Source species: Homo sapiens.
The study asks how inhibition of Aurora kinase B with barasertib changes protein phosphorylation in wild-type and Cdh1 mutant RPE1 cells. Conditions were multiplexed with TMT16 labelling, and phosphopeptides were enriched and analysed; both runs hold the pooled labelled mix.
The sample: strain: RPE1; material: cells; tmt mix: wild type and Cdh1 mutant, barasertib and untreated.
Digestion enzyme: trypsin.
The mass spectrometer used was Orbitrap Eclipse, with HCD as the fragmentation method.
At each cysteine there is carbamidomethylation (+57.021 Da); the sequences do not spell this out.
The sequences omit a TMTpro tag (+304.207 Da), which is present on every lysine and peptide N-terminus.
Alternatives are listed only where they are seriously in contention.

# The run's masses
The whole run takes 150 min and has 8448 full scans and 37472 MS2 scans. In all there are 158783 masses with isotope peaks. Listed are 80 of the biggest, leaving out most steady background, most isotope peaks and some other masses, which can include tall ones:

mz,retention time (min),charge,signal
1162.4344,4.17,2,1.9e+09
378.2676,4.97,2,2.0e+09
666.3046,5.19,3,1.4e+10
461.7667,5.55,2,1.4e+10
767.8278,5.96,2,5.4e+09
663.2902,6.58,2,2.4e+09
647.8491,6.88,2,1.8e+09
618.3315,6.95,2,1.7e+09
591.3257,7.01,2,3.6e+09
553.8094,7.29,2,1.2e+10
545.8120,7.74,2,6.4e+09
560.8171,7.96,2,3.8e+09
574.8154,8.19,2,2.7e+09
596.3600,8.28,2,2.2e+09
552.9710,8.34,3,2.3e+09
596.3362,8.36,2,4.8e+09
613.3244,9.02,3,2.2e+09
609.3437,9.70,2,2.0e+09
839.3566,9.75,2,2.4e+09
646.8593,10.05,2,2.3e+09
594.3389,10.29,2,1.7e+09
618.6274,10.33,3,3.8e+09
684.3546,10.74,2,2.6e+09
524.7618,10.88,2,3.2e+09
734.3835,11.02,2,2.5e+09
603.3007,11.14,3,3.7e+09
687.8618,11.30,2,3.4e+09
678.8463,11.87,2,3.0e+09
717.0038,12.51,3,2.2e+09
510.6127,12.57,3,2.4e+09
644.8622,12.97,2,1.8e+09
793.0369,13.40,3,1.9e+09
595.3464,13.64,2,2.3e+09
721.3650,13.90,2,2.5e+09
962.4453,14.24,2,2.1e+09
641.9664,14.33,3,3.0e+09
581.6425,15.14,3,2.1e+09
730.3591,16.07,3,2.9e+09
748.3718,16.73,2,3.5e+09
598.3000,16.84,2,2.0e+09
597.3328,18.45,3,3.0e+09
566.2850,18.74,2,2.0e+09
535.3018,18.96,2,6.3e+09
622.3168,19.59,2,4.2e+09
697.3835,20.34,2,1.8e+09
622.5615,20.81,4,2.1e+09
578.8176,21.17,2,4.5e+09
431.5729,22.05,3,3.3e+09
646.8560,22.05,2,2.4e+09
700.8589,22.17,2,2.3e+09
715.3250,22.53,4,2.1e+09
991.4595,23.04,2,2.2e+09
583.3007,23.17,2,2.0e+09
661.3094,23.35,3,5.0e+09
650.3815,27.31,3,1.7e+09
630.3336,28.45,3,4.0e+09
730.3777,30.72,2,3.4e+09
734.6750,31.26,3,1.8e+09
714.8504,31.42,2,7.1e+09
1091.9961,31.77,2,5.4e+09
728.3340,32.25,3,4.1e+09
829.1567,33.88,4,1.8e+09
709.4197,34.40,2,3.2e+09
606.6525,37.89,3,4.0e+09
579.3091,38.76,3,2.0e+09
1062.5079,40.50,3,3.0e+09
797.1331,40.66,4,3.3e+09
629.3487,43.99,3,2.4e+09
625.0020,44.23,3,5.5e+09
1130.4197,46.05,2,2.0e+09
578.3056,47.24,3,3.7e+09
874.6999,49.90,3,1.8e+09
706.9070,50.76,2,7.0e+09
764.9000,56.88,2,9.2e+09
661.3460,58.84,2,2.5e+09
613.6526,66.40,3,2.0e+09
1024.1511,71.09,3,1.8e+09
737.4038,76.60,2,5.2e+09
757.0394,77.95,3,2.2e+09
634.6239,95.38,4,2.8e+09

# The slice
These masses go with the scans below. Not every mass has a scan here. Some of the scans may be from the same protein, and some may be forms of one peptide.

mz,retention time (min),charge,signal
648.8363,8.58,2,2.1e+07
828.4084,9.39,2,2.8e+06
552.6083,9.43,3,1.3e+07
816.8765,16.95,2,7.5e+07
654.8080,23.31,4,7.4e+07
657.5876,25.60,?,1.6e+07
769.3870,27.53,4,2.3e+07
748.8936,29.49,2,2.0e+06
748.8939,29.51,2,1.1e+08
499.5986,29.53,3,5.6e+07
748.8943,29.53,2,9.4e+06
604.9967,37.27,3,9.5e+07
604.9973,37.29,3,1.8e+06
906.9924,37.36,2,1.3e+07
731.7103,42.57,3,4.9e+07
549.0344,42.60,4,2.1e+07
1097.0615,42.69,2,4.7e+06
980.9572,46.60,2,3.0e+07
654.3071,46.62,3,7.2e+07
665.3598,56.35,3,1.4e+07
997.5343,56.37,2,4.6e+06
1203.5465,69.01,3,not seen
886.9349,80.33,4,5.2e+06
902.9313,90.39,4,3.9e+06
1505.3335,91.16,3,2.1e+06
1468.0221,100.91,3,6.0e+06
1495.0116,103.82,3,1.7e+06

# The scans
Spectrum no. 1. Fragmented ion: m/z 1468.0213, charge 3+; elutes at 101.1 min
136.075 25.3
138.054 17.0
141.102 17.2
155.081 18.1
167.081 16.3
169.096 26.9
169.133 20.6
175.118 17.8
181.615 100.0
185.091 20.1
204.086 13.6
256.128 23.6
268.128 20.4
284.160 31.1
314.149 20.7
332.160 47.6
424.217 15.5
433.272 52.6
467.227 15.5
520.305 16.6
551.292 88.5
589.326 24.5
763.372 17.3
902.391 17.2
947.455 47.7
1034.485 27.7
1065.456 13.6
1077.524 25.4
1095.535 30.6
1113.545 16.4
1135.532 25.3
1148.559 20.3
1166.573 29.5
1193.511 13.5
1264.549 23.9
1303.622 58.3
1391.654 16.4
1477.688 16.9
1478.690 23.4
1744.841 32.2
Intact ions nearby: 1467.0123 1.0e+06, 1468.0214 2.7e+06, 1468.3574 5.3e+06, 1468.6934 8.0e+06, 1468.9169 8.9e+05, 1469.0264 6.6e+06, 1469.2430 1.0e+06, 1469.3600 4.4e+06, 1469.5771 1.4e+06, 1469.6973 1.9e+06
Sequence: QSS[Phospho]ASGYQAPSTPSFPVSPAYYPGLSSPATSPSPDSAAFR
Conf.: more likely than not, 70%
Could also be: QSSAS[Phospho]GYQAPSTPSFPVSPAYYPGLSSPATSPSPDSAAFR (less likely, 15%)
Source protein: Tensin-1 (TNS1, Q9HBL0)
Assignments (best match):
136.075 25.3 imm Y
138.054 17.0 none
141.102 17.2 internal-AP-28
155.081 18.1 internal-PG
167.081 16.3 internal-PS-18
169.096 26.9 internal-AP
169.133 20.6 none
175.118 17.8 y1
181.615 100.0 none
185.091 20.1 internal-PS
204.086 13.6 none
256.128 23.6 internal-APS
268.128 20.4 none
284.160 31.1 internal-PVS
314.149 20.7 internal-PSF-18
332.160 47.6 internal-PSF
424.217 15.5 none
433.272 52.6 b1
467.227 15.5 none
520.305 16.6 b2
551.292 88.5 y5
589.326 24.5 b3-98
763.372 17.3 y7
902.391 17.2 b6
947.455 47.7 y9
1034.485 27.7 y10
1065.456 13.6 b7
1077.524 25.4 none
1095.535 30.6 b8-98
1113.545 16.4 none
1135.532 25.3 y11
1148.559 20.3 none
1166.573 29.5 b9-98
1193.511 13.5 b8
1264.549 23.9 b9
1303.622 58.3 y13
1391.654 16.4 none
1477.688 16.9 y15
1478.690 23.4 y15 M+1
1744.841 32.2 y18

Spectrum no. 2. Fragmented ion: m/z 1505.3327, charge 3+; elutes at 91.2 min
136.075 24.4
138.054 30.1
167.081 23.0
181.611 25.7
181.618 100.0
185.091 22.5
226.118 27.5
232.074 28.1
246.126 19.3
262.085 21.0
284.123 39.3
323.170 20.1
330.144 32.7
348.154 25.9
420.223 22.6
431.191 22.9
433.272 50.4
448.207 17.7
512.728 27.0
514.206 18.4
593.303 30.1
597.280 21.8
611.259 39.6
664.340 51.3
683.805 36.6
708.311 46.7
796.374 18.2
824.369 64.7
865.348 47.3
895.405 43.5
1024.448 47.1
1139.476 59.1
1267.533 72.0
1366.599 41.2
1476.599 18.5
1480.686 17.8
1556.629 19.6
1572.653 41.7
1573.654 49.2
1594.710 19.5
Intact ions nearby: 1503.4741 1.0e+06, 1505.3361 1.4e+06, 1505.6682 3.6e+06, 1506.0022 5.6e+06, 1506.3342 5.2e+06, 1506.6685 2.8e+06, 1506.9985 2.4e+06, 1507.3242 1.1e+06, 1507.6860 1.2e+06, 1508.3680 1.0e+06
Sequence: QCACAEDQVLDADGVTCLANPSYVPPPQCQPGEFACAN
Conf.: highly likely, 90%
Source protein: Prolow-density lipoprotein receptor-related protein 1 (LRP1, Q07954)
Assignments:
136.075 24.4 imm Y
138.054 30.1 none
167.081 23.0 internal-PS-18
181.611 25.7 none
181.618 100.0 none
185.091 22.5 internal-PS
226.118 27.5 internal-PQ
232.074 28.1 internal-CA
246.126 19.3 none
262.085 21.0 internal-TC
284.123 39.3 internal-PGE
323.170 20.1 internal-PPQ
330.144 32.7 internal-PSY-18
348.154 25.9 internal-PSY
420.223 22.6 internal-PPPQ
431.191 22.9 internal-PGEF
433.272 50.4 b1
448.207 17.7 none
512.728 27.0 none
514.206 18.4 internal-PQCQ
593.303 30.1 b2
597.280 21.8 none
611.259 39.6 internal-PPQCQ
664.340 51.3 b3
683.805 36.6 none
708.311 46.7 internal-PPPQCQ
796.374 18.2 a4
824.369 64.7 b4
865.348 47.3 y8
895.405 43.5 b5
1024.448 47.1 b6
1139.476 59.1 b7
1267.533 72.0 b8
1366.599 41.2 b9
1476.599 18.5 none
1480.686 17.8 none
1556.629 19.6 none
1572.653 41.7 y14
1573.654 49.2 y14 M+1
1594.710 19.5 b11

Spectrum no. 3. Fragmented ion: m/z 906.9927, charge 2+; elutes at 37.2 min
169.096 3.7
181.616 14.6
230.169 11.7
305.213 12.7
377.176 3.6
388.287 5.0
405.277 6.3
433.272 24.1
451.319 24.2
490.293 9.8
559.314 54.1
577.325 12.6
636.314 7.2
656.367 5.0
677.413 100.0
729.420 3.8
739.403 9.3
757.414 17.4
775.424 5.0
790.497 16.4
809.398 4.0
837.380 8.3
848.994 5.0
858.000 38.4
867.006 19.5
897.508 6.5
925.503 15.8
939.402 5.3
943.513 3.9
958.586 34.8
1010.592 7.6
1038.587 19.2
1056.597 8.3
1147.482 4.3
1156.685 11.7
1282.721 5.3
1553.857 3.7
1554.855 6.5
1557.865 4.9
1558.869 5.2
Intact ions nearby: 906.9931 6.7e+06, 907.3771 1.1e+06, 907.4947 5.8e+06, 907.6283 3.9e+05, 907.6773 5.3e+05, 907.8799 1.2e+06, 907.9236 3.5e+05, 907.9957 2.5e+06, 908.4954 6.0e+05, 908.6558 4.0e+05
Sequence: QGS[Phospho]PTPALPEK
Conf.: highly likely, 95%
Source protein: Tensin-1 (TNS1, Q9HBL0)
Assignments:
169.096 3.7 internal-PA
181.616 14.6 none
230.169 11.7 none
305.213 12.7 whole tag
377.176 3.6 none
388.287 5.0 none
405.277 6.3 a1
433.272 24.1 b1
451.319 24.2 y1
490.293 9.8 b2
559.314 54.1 b3-98
577.325 12.6 none
636.314 7.2 none
656.367 5.0 b4-98
677.413 100.0 y3
729.420 3.8 none
739.403 9.3 none
757.414 17.4 b5-98
775.424 5.0 none
790.497 16.4 y4
809.398 4.0 none
837.380 8.3 b5-18
848.994 5.0 none
858.000 38.4 parent-98^2+
867.006 19.5 none
897.508 6.5 none
925.503 15.8 b7-98
939.402 5.3 none
943.513 3.9 none
958.586 34.8 y6
1010.592 7.6 none
1038.587 19.2 b8-98
1056.597 8.3 none
1147.482 4.3 none
1156.685 11.7 y8
1282.721 5.3 y10-98
1553.857 3.7 none
1554.855 6.5 none
1557.865 4.9 none
1558.869 5.2 none
Another precursor seems to contribute: DTDMDGVGDQCDNCPLEHNPDQLDSDSDR, charge 4, m/z 906.87; its peaks: 377.176 -> y3 | 636.314 -> b3 | 939.402 -> b6 | 1147.482 -> y10

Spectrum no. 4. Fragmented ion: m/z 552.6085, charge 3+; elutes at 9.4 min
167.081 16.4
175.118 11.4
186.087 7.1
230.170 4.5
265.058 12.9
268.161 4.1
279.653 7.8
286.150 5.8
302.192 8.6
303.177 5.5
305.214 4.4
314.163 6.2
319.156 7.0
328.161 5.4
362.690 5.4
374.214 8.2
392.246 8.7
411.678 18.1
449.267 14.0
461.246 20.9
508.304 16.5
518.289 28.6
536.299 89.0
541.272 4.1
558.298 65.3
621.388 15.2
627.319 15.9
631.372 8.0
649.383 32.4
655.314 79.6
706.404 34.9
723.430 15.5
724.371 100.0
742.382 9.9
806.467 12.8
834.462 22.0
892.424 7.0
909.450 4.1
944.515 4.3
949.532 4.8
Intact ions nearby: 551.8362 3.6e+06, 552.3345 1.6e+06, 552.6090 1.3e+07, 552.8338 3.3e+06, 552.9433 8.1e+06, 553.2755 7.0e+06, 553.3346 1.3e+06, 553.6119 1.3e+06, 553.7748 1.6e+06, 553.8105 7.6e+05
Sequence: SGSLGQPS[Phospho]PSAQR
Conf.: almost certain, 99%
Source protein: Tensin-1 (TNS1, Q9HBL0)
Assignments:
167.081 16.4 none
175.118 11.4 y1
186.087 7.1 internal-GQ
230.170 4.5 none
265.058 12.9 internal-PS[Phospho]
268.161 4.1 none
279.653 7.8 y5^2+
286.150 5.8 y2-17
302.192 8.6 none
303.177 5.5 y2
305.214 4.4 whole tag
314.163 6.2 y6-98^2+
319.156 7.0 none
328.161 5.4 none
362.690 5.4 y7-98^2+
374.214 8.2 y3
392.246 8.7 b1
411.678 18.1 y7^2+
449.267 14.0 b2
461.246 20.9 y4
508.304 16.5 a3
518.289 28.6 b3-18
536.299 89.0 b3
541.272 4.1 y5-17
558.298 65.3 y5
621.388 15.2 a4
627.319 15.9 y6-98
631.372 8.0 b4-18
649.383 32.4 b4
655.314 79.6 none
706.404 34.9 b5
723.430 15.5 none
724.371 100.0 y7-98
742.382 9.9 none
806.467 12.8 a6
834.462 22.0 b6
892.424 7.0 none
909.450 4.1 y9-98
944.515 4.3 none
949.532 4.8 none

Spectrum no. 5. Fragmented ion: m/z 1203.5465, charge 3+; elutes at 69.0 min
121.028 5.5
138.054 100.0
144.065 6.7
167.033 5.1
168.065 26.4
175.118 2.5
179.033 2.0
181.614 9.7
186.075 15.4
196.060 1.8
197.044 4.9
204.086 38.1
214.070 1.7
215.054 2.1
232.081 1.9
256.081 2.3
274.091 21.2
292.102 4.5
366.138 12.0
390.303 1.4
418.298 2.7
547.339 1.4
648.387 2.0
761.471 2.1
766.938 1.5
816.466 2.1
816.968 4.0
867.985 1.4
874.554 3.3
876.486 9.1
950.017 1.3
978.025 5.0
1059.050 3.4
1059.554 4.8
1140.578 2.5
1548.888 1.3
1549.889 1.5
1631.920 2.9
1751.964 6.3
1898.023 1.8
Sequence: IETILLN[Glycan:HexNAc4Hex5Fuc1NeuAc1]GTDR
Conf.: highly likely, 90%
Source protein: Prolow-density lipoprotein receptor-related protein 1 (LRP1, Q07954)
Assignments:
121.028 5.5 none
138.054 100.0 HexNAc fragment
144.065 6.7 HexNAc fragment
167.033 5.1 none
168.065 26.4 HexNAc-2H2O
175.118 2.5 y1
179.033 2.0 none
181.614 9.7 none
186.075 15.4 HexNAc-H2O
196.060 1.8 none
197.044 4.9 none
204.086 38.1 HexNAc
214.070 1.7 none
215.054 2.1 none
232.081 1.9 none
256.081 2.3 none
274.091 21.2 NeuAc-H2O
292.102 4.5 NeuAc
366.138 12.0 HexHexNAc
390.303 1.4 a1
418.298 2.7 b1
547.339 1.4 b2
648.387 2.0 b3
761.471 2.1 b4
766.938 1.5 none
816.466 2.1 none
816.968 4.0 none
867.985 1.4 none
874.554 3.3 b5
876.486 9.1 Y1^2+
950.017 1.3 none
978.025 5.0 Y2^2+
1059.050 3.4 Y3^2+
1059.554 4.8 Y3^2+ M+1
1140.578 2.5 none
1548.888 1.3 Y0
1549.889 1.5 Y0 M+1
1631.920 2.9 none
1751.964 6.3 Y1
1898.023 1.8 Y1+Fuc

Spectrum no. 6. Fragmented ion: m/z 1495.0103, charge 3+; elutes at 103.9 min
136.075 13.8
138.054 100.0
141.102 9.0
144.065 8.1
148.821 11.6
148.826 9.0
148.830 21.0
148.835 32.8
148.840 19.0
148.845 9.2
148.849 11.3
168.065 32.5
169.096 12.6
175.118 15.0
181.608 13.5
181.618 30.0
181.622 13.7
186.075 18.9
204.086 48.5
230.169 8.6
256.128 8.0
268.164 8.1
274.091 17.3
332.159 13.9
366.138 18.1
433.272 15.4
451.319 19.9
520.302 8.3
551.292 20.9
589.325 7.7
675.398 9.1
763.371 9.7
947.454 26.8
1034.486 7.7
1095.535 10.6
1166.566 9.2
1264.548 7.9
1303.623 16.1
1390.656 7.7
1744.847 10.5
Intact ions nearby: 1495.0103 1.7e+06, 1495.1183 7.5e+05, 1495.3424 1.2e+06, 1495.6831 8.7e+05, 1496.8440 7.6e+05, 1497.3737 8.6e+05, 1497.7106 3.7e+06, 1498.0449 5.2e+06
Sequence: QSS[Phospho]ASGYQAPSTPSFPVS[Phospho]PAYYPGLSSPATSPSPDSAAFR selected as M+1
Conf.: less likely, 30%
Could also be: QSS[Phospho]ASGYQAPST[Phospho]PSFPVSPAYYPGLSSPATSPSPDSAAFR selected as M+1 (less likely, 15%); QSSAS[Phospho]GYQAPSTPSFPVS[Phospho]PAYYPGLSSPATSPSPDSAAFR selected as M+1 (less likely, 10%); QSS[Phospho]ASGYQAPS[Phospho]TPSFPVSPAYYPGLSSPATSPSPDSAAFR selected as M+1 (less likely, 10%)
Source protein: Tensin-1 (TNS1, Q9HBL0), if the peptide is right
Assignments (best match):
136.075 13.8 imm Y
138.054 100.0 none
141.102 9.0 none
144.065 8.1 none
148.821 11.6 none
148.826 9.0 none
148.830 21.0 none
148.835 32.8 none
148.840 19.0 none
148.845 9.2 none
148.849 11.3 none
168.065 32.5 none
169.096 12.6 none
175.118 15.0 y1
181.608 13.5 none
181.618 30.0 none
181.622 13.7 none
186.075 18.9 none
204.086 48.5 none
230.169 8.6 none
256.128 8.0 internal-APS
268.164 8.1 internal-PGL
274.091 17.3 none
332.159 13.9 internal-PSF
366.138 18.1 none
433.272 15.4 b1
451.319 19.9 none
520.302 8.3 b2
551.292 20.9 y5
589.325 7.7 b3-98
675.398 9.1 none
763.371 9.7 y7
947.454 26.8 y9
1034.486 7.7 y10
1095.535 10.6 b8-98
1166.566 9.2 b9-98
1264.548 7.9 b9
1303.623 16.1 y13
1390.656 7.7 y14
1744.847 10.5 y18

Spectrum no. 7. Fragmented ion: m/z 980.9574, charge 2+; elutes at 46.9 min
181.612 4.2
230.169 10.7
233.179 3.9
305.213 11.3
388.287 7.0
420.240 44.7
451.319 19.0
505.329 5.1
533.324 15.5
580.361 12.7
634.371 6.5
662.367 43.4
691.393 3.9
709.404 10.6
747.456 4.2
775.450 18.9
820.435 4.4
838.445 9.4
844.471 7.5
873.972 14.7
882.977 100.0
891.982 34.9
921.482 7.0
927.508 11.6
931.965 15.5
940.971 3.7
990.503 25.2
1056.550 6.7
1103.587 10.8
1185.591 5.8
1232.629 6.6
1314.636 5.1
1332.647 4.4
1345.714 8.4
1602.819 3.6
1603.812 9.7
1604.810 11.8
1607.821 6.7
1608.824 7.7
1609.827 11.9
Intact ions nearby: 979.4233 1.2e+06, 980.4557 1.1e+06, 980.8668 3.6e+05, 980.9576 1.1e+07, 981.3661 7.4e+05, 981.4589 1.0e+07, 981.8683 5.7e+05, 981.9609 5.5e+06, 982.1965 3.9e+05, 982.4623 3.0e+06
Sequence: DIEIS[Phospho]T[Phospho]EEEK
Conf.: almost certain, 99%
Source protein: La-related protein 7 (LARP7, Q4G0J3)
Assignments:
181.612 4.2 none
230.169 10.7 none
233.179 3.9 none
305.213 11.3 whole tag
388.287 7.0 none
420.240 44.7 b1
451.319 19.0 y1
505.329 5.1 a2
533.324 15.5 b2
580.361 12.7 y2
634.371 6.5 a3
662.367 43.4 b3
691.393 3.9 y3-18
709.404 10.6 y3
747.456 4.2 a4
775.450 18.9 b4
820.435 4.4 y4-18
838.445 9.4 y4
844.471 7.5 b5-98
873.972 14.7 none
882.977 100.0 none
891.982 34.9 none
921.482 7.0 y5-98
927.508 11.6 none
931.965 15.5 parent-98^2+
940.971 3.7 none
990.503 25.2 none
1056.550 6.7 none
1103.587 10.8 none
1185.591 5.8 none
1232.629 6.6 none
1314.636 5.1 none
1332.647 4.4 none
1345.714 8.4 none
1602.819 3.6 none
1603.812 9.7 none
1604.810 11.8 none
1607.821 6.7 none
1608.824 7.7 none
1609.827 11.9 none

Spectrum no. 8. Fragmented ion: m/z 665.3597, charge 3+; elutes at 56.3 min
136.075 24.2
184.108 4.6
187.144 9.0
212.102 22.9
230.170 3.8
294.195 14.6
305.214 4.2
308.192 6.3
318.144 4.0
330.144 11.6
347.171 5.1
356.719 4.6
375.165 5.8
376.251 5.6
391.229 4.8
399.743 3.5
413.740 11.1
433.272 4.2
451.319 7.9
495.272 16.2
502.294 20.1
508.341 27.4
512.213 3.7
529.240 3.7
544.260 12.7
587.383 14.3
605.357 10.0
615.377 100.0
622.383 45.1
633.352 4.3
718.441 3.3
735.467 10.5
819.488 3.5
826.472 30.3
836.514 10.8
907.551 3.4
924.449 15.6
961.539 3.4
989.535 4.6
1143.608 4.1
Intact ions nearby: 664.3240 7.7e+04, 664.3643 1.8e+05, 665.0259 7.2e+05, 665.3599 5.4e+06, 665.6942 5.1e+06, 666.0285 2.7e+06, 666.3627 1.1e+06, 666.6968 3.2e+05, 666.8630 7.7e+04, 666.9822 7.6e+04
Sequence: AGS[Phospho]LPNYATINGK
Conf.: almost certain, 99%
Source protein: Tensin-1 (TNS1, Q9HBL0)
Assignments:
136.075 24.2 imm Y
184.108 4.6 internal-PN-28
187.144 9.0 none
212.102 22.9 internal-PN
230.170 3.8 none
294.195 14.6 none
305.214 4.2 whole tag
308.192 6.3 none
318.144 4.0 none
330.144 11.6 none
347.171 5.1 none
356.719 4.6 none
375.165 5.8 internal-PNY
376.251 5.6 b1
391.229 4.8 none
399.743 3.5 none
413.740 11.1 none
433.272 4.2 b2
451.319 7.9 y1
495.272 16.2 none
502.294 20.1 b3-98
508.341 27.4 y2
512.213 3.7 none
529.240 3.7 none
544.260 12.7 none
587.383 14.3 none
605.357 10.0 y3-17
615.377 100.0 b4-98
622.383 45.1 y3
633.352 4.3 none
718.441 3.3 y4-17
735.467 10.5 y4
819.488 3.5 y5-17
826.472 30.3 b6-98
836.514 10.8 y5
907.551 3.4 y6
924.449 15.6 b6
961.539 3.4 none
989.535 4.6 b7-98
1143.608 4.1 none

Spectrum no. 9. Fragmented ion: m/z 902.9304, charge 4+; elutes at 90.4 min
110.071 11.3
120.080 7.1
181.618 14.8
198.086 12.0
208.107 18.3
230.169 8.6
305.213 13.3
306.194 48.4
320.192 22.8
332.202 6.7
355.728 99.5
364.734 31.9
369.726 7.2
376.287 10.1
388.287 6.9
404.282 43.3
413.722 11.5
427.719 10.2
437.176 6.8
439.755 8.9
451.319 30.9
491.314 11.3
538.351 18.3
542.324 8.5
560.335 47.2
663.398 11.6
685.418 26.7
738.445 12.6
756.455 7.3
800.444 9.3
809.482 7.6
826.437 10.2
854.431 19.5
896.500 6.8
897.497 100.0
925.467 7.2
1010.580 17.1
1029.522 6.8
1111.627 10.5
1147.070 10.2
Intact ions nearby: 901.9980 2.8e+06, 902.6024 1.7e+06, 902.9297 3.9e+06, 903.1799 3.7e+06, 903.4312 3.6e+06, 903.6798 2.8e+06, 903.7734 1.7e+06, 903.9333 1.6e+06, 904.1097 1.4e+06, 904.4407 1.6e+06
Sequence: VSS[Phospho]PVASGMSS[Phospho]PSGGSTVSFSHTLPDFSK
Conf.: about even, 45%
Could also be: VSS[Phospho]PVAS[Phospho]GMSSPSGGSTVSFSHTLPDFSK (less likely, 20%); VSS[Phospho]PVASGMS[Phospho]SPSGGSTVSFSHTLPDFSK (less likely, 10%)
Source protein: Tensin-1 (TNS1, Q9HBL0), if the peptide is right
Assignments (best match):
110.071 11.3 imm H
120.080 7.1 imm F
181.618 14.8 none
198.086 12.0 none
208.107 18.3 none
230.169 8.6 none
305.213 13.3 whole tag
306.194 48.4 none
320.192 22.8 none
332.202 6.7 none
355.728 99.5 none
364.734 31.9 none
369.726 7.2 none
376.287 10.1 a1
388.287 6.9 none
404.282 43.3 b1
413.722 11.5 none
427.719 10.2 none
437.176 6.8 none
439.755 8.9 none
451.319 30.9 y1
491.314 11.3 b2
538.351 18.3 y2
542.324 8.5 none
560.335 47.2 b3-98
663.398 11.6 none
685.418 26.7 y3
738.445 12.6 none
756.455 7.3 b5-98
800.444 9.3 y4
809.482 7.6 none
826.437 10.2 y12-17^2+
854.431 19.5 b5
896.500 6.8 none
897.497 100.0 y5
925.467 7.2 b6
1010.580 17.1 y6
1029.522 6.8 y17^2+
1111.627 10.5 y7
1147.070 10.2 none

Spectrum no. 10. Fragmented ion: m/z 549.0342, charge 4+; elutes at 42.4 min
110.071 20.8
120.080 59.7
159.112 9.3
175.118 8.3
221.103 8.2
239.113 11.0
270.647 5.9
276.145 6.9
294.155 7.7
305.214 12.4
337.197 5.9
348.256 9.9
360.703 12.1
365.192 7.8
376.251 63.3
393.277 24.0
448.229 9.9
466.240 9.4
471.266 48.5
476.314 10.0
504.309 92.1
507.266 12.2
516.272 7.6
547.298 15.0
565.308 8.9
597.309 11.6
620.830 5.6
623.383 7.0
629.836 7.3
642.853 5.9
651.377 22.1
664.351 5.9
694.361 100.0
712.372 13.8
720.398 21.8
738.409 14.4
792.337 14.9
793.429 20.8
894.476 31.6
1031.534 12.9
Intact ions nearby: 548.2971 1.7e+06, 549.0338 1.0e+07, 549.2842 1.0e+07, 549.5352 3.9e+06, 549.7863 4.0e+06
Sequence: AQFSVAGVHTVPGS[Phospho]PQAR
Conf.: almost certain, 99%
Source protein: Tensin-1 (TNS1, Q9HBL0)
Assignments:
110.071 20.8 imm H
120.080 59.7 imm F
159.112 9.3 none
175.118 8.3 y1
221.103 8.2 internal-HT-18
239.113 11.0 internal-HT
270.647 5.9 y5-98^2+
276.145 6.9 none
294.155 7.7 internal-GVH
305.214 12.4 whole tag
337.197 5.9 none
348.256 9.9 a1
360.703 12.1 none
365.192 7.8 internal-AGVH
376.251 63.3 b1
393.277 24.0 none
448.229 9.9 none
466.240 9.4 none
471.266 48.5 y4
476.314 10.0 a2
504.309 92.1 b2
507.266 12.2 none
516.272 7.6 y10-98^2+
547.298 15.0 none
565.308 8.9 none
597.309 11.6 y6-98
620.830 5.6 none
623.383 7.0 a3
629.836 7.3 y13-98^2+
642.853 5.9 b10-18^2+
651.377 22.1 b3
664.351 5.9 none
694.361 100.0 y7-98
712.372 13.8 none
720.398 21.8 b4-18
738.409 14.4 b4
792.337 14.9 y7
793.429 20.8 y8-98
894.476 31.6 y9-98
1031.534 12.9 y10-98

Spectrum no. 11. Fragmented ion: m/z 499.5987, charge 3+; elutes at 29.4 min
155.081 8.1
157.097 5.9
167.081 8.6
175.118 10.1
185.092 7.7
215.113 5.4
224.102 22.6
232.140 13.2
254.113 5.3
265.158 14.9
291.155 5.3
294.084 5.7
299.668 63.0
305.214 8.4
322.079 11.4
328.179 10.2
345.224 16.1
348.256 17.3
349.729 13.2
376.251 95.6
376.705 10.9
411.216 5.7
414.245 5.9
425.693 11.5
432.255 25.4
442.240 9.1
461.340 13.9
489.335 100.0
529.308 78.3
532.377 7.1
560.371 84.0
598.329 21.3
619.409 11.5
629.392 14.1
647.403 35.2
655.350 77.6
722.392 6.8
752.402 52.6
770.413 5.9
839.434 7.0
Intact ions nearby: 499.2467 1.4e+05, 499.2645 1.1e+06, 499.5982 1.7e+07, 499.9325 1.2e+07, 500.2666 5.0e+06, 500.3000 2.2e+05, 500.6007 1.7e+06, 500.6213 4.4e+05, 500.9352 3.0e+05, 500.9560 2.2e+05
Sequence: AIASPGS[Phospho]PSLGR
Conf.: almost certain, 99%
Source protein: Tensin-1 (TNS1, Q9HBL0)
Assignments:
155.081 8.1 internal-PG
157.097 5.9 internal-SP-28
167.081 8.6 internal-SP-18
175.118 10.1 y1
185.092 7.7 internal-SP
215.113 5.4 y2-17
224.102 22.6 none
232.140 13.2 y2
254.113 5.3 none
265.158 14.9 y5^2+
291.155 5.3 none
294.084 5.7 none
299.668 63.0 y6-98^2+
305.214 8.4 whole tag
322.079 11.4 internal-PGS[Phospho]
328.179 10.2 y7-98^2+
345.224 16.1 y3
348.256 17.3 a1
349.729 13.2 none
376.251 95.6 b1
376.705 10.9 y8-98^2+
411.216 5.7 none
414.245 5.9 y4-18
425.693 11.5 y8^2+
432.255 25.4 y4
442.240 9.1 none
461.340 13.9 a2
489.335 100.0 b2
529.308 78.3 y5
532.377 7.1 a3
560.371 84.0 b3
598.329 21.3 y6-98
619.409 11.5 a4
629.392 14.1 b4-18
647.403 35.2 b4
655.350 77.6 y7-98
722.392 6.8 none
752.402 52.6 y8-98
770.413 5.9 none
839.434 7.0 y9-98

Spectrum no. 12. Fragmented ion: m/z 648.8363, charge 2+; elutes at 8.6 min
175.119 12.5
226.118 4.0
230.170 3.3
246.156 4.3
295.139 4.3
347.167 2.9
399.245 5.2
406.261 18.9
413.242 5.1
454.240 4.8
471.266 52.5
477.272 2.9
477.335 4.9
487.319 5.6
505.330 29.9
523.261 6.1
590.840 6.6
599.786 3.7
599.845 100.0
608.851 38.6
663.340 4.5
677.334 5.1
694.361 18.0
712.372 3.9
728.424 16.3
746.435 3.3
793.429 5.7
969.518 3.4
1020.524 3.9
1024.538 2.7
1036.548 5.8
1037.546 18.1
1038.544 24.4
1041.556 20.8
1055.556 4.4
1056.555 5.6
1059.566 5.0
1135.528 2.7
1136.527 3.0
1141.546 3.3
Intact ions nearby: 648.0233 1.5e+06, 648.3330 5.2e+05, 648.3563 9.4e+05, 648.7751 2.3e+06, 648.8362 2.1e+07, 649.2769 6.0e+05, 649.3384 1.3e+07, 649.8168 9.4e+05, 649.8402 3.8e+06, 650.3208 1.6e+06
Sequence: TVPGS[Phospho]PQAR
Conf.: almost certain, 99%
Source protein: Tensin-1 (TNS1, Q9HBL0)
Assignments:
175.119 12.5 y1
226.118 4.0 internal-PQ
230.170 3.3 none
246.156 4.3 y2
295.139 4.3 none
347.167 2.9 none
399.245 5.2 none
406.261 18.9 b1
413.242 5.1 none
454.240 4.8 y4-17
471.266 52.5 y4
477.272 2.9 none
477.335 4.9 a2
487.319 5.6 b2-18
505.330 29.9 b2
523.261 6.1 none
590.840 6.6 none
599.786 3.7 none
599.845 100.0 parent-98^2+
608.851 38.6 none
663.340 4.5 none
677.334 5.1 none
694.361 18.0 y7-98
712.372 3.9 none
728.424 16.3 b5-98
746.435 3.3 none
793.429 5.7 y8-98
969.518 3.4 none
1020.524 3.9 none
1024.538 2.7 none
1036.548 5.8 none
1037.546 18.1 none
1038.544 24.4 none
1041.556 20.8 none
1055.556 4.4 none
1056.555 5.6 none
1059.566 5.0 none
1135.528 2.7 none
1136.527 3.0 none
1141.546 3.3 none

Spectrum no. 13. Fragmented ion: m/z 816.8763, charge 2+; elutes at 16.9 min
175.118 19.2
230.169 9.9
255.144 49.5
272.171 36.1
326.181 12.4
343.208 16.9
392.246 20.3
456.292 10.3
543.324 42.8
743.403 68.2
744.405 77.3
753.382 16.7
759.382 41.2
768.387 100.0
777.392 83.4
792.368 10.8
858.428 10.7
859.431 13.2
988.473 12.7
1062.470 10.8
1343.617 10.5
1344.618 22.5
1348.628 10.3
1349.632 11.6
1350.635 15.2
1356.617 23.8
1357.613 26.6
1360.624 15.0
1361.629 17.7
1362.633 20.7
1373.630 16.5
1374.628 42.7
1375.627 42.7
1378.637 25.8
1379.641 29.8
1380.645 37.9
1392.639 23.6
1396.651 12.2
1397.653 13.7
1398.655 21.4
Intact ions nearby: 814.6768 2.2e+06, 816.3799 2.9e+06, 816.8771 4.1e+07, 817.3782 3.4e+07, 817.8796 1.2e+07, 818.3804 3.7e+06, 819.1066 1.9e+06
Sequence: SSS[Phospho]EDAESLAPR
Conf.: about even, 55%
Could also be: SS[Phospho]SEDAESLAPR (about even, 45%)
Source protein: La-related protein 7 (LARP7, Q4G0J3)
Assignments (best match):
175.118 19.2 y1
230.169 9.9 none
255.144 49.5 y2-17
272.171 36.1 y2
326.181 12.4 y3-17
343.208 16.9 y3
392.246 20.3 b1
456.292 10.3 y4
543.324 42.8 y5
743.403 68.2 y7
744.405 77.3 none
753.382 16.7 none
759.382 41.2 none
768.387 100.0 none
777.392 83.4 none
792.368 10.8 b5-98
858.428 10.7 y8
859.431 13.2 none
988.473 12.7 none
1062.470 10.8 none
1343.617 10.5 none
1344.618 22.5 none
1348.628 10.3 none
1349.632 11.6 none
1350.635 15.2 none
1356.617 23.8 none
1357.613 26.6 none
1360.624 15.0 none
1361.629 17.7 none
1362.633 20.7 none
1373.630 16.5 none
1374.628 42.7 none
1375.627 42.7 none
1378.637 25.8 none
1379.641 29.8 none
1380.645 37.9 none
1392.639 23.6 none
1396.651 12.2 none
1397.653 13.7 none
1398.655 21.4 none

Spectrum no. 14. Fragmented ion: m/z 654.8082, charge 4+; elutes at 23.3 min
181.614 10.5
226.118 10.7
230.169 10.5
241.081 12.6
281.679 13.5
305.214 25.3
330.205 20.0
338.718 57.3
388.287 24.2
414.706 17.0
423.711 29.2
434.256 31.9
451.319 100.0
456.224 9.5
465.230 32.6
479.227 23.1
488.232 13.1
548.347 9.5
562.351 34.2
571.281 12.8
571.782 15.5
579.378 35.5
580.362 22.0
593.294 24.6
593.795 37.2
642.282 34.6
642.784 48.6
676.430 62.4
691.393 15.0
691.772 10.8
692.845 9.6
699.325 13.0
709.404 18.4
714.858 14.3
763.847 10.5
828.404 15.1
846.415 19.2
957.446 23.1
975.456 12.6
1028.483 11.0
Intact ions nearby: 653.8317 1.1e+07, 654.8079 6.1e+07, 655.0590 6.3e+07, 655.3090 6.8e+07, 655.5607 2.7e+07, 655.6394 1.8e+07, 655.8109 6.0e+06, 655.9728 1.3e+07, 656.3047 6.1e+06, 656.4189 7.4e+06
Sequence: SRPTS[Phospho]EGS[Phospho]DIESTEPQK
Conf.: about even, 40%
Could also be: SRPT[Phospho]SEGS[Phospho]DIESTEPQK (less likely, 20%); SRPT[Phospho]S[Phospho]EGSDIESTEPQK (less likely, 15%)
Source protein: La-related protein 7 (LARP7, Q4G0J3), if the peptide is right
Assignments (best match):
181.614 10.5 none
226.118 10.7 none
230.169 10.5 none
241.081 12.6 none
281.679 13.5 y2-17^2+
305.214 25.3 whole tag
330.205 20.0 y3-17^2+
338.718 57.3 y3^2+
388.287 24.2 none
414.706 17.0 none
423.711 29.2 none
434.256 31.9 none
451.319 100.0 y1
456.224 9.5 none
465.230 32.6 none
479.227 23.1 none
488.232 13.1 none
548.347 9.5 b2
562.351 34.2 y2-17
571.281 12.8 none
571.782 15.5 none
579.378 35.5 y2
580.362 22.0 none
593.294 24.6 none
593.795 37.2 none
642.282 34.6 b9-98^2+
642.784 48.6 b9-98^2+ M+1
676.430 62.4 y3
691.393 15.0 none
691.772 10.8 none
692.845 9.6 none
699.325 13.0 none
709.404 18.4 none
714.858 14.3 none
763.847 10.5 none
828.404 15.1 none
846.415 19.2 none
957.446 23.1 none
975.456 12.6 none
1028.483 11.0 none

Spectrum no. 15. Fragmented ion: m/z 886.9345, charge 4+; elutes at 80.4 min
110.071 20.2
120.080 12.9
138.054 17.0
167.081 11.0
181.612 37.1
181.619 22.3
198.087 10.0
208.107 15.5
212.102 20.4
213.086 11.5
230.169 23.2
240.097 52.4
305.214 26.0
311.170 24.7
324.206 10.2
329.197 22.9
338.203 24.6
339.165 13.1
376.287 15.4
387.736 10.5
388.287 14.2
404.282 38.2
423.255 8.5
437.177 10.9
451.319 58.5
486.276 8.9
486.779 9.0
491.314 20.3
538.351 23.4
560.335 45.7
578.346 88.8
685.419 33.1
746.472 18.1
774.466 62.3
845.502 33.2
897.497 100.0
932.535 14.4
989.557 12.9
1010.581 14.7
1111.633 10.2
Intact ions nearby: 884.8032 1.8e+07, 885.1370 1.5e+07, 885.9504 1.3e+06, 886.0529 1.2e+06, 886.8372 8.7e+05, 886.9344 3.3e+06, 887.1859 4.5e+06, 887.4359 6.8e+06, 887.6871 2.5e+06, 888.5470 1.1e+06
Sequence: VSSPVASGM[Oxidation]SS[Phospho]PSGGSTVSFSHTLPDFSK
Conf.: about even, 40%
Could also be: VSSPVASGM[Oxidation]S[Phospho]SPSGGSTVSFSHTLPDFSK (less likely, 10%); VSSPVASGM[Oxidation]SSPSGGS[Phospho]TVSFSHTLPDFSK (less likely, 10%); VSSPVASGM[Oxidation]SSPS[Phospho]GGSTVSFSHTLPDFSK (less likely, 10%)
Source protein: Tensin-1 (TNS1, Q9HBL0), if the peptide is right
Assignments (best match):
110.071 20.2 imm H
120.080 12.9 imm F
138.054 17.0 none
167.081 11.0 none
181.612 37.1 none
181.619 22.3 none
198.087 10.0 none
208.107 15.5 none
212.102 20.4 none
213.086 11.5 internal-PD
230.169 23.2 none
240.097 52.4 none
305.214 26.0 whole tag
311.170 24.7 none
324.206 10.2 none
329.197 22.9 none
338.203 24.6 none
339.165 13.1 none
376.287 15.4 a1
387.736 10.5 none
388.287 14.2 none
404.282 38.2 b1
423.255 8.5 none
437.177 10.9 none
451.319 58.5 y1
486.276 8.9 none
486.779 9.0 none
491.314 20.3 b2
538.351 23.4 y2
560.335 45.7 b3-18
578.346 88.8 b3
685.419 33.1 y3
746.472 18.1 a5
774.466 62.3 b5
845.502 33.2 b6
897.497 100.0 y5
932.535 14.4 b7
989.557 12.9 b8
1010.581 14.7 y6
1111.633 10.2 y7

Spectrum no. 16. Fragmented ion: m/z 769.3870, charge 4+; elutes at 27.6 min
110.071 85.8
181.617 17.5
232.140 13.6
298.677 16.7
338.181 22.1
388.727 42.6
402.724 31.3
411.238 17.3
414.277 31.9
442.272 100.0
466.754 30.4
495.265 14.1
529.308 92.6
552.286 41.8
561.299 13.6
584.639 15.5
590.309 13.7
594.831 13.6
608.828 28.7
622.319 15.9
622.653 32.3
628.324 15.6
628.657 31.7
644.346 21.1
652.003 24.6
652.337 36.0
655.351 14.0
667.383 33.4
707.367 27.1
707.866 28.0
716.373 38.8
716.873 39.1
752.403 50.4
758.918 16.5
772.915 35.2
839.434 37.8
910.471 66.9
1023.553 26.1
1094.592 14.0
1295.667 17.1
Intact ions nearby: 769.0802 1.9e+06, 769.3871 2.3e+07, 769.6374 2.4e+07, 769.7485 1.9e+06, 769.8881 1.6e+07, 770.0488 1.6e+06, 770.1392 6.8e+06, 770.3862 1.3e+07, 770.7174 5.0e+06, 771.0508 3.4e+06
Sequence: HPGAHQGNLASGLHSNAIASPGS[Phospho]PSLGR
Conf.: almost certain, 99%
Source protein: Tensin-1 (TNS1, Q9HBL0)
Assignments:
110.071 85.8 imm H
181.617 17.5 none
232.140 13.6 y2
298.677 16.7 b3^2+
338.181 22.1 internal-LHS
388.727 42.6 none
402.724 31.3 b5^2+
411.238 17.3 none
414.277 31.9 a1
442.272 100.0 b1
466.754 30.4 b6^2+
495.265 14.1 b7^2+
529.308 92.6 y5
552.286 41.8 b8^2+
561.299 13.6 b14^3+
584.639 15.5 none
590.309 13.7 b15^3+
594.831 13.6 none
608.828 28.7 b9^2+
622.319 15.9 none
622.653 32.3 none
628.324 15.6 b16^3+
628.657 31.7 b16^3+ M+1
644.346 21.1 b10^2+
652.003 24.6 b17^3+
652.337 36.0 b17^3+ M+1
655.351 14.0 y7-98
667.383 33.4 b4
707.367 27.1 b12-18^2+
707.866 28.0 b12-17^2+
716.373 38.8 b12^2+
716.873 39.1 y15-98^2+
752.403 50.4 y8-98
758.918 16.5 none
772.915 35.2 b13^2+
839.434 37.8 y9-98
910.471 66.9 y10-98
1023.553 26.1 y11-98
1094.592 14.0 y12-98
1295.667 17.1 y14-98

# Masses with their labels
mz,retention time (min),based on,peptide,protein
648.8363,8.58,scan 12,TVPGS[Phospho]PQAR,TNS1
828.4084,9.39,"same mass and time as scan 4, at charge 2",SGSLGQPS[Phospho]PSAQR,TNS1
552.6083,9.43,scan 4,SGSLGQPS[Phospho]PSAQR,TNS1
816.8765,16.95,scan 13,SSS[Phospho]EDAESLAPR (site uncertain),LARP7
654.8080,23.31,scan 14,SRPTS[Phospho]EGS[Phospho]DIESTEPQK (only a guess),"LARP7, if the peptide is right"
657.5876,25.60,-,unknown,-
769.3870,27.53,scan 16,HPGAHQGNLASGLHSNAIASPGS[Phospho]PSLGR,TNS1
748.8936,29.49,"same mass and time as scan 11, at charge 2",AIASPGS[Phospho]PSLGR,TNS1
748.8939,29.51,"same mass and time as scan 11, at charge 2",AIASPGS[Phospho]PSLGR,TNS1
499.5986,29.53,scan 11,AIASPGS[Phospho]PSLGR,TNS1
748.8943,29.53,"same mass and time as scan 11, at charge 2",AIASPGS[Phospho]PSLGR,TNS1
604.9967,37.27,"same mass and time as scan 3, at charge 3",QGS[Phospho]PTPALPEK,TNS1
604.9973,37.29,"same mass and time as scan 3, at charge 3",QGS[Phospho]PTPALPEK,TNS1
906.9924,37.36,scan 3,QGS[Phospho]PTPALPEK,TNS1
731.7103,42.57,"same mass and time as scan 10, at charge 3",AQFSVAGVHTVPGS[Phospho]PQAR,TNS1
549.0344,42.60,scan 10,AQFSVAGVHTVPGS[Phospho]PQAR,TNS1
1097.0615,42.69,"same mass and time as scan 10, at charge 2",AQFSVAGVHTVPGS[Phospho]PQAR,TNS1
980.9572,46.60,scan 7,DIEIS[Phospho]T[Phospho]EEEK,LARP7
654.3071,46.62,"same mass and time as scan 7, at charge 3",DIEIS[Phospho]T[Phospho]EEEK,LARP7
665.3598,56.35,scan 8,AGS[Phospho]LPNYATINGK,TNS1
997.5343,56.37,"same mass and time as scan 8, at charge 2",AGS[Phospho]LPNYATINGK,TNS1
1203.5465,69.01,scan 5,IETILLN[Glycan:HexNAc4Hex5Fuc1NeuAc1]GTDR,LRP1
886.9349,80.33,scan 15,VSSPVASGM[Oxidation]SS[Phospho]PSGGSTVSFSHTLPDFSK (only a guess),"TNS1, if the peptide is right"
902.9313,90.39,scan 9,VSS[Phospho]PVASGMSS[Phospho]PSGGSTVSFSHTLPDFSK (only a guess),"TNS1, if the peptide is right"
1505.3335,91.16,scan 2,QCACAEDQVLDADGVTCLANPSYVPPPQCQPGEFACAN,LRP1
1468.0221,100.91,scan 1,QSS[Phospho]ASGYQAPSTPSFPVSPAYYPGLSSPATSPSPDSAAFR (site uncertain),TNS1
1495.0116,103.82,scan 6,QSS[Phospho]ASGYQAPSTPSFPVS[Phospho]PAYYPGLSSPATSPSPDSAAFR selected as M+1 (only a guess),"TNS1, if the peptide is right"

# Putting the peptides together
- Scans 1, 3, 4, 8, 10, 11, 12 and 16: 8 peptides of Tensin-1 (TNS1, Q9HBL0). These scans cover residues 1221-1233, 1268-1285, 1379-1406, 1443-1493 and 1502-1514 of its 1839 residues. Scans 6, 9 and 15 may belong here too.
- Scans 2 and 5: 2 peptides of Prolow-density lipoprotein receptor-related protein 1 (LRP1, Q07954). These scans cover residues 723-733 and 826-863 of its 4544 residues.
- Scans 7 and 13: 2 peptides of La-related protein 7 (LARP7, Q4G0J3). These scans cover residues 298-309 and 333-342 of its 582 residues. Scan 14 may belong here too.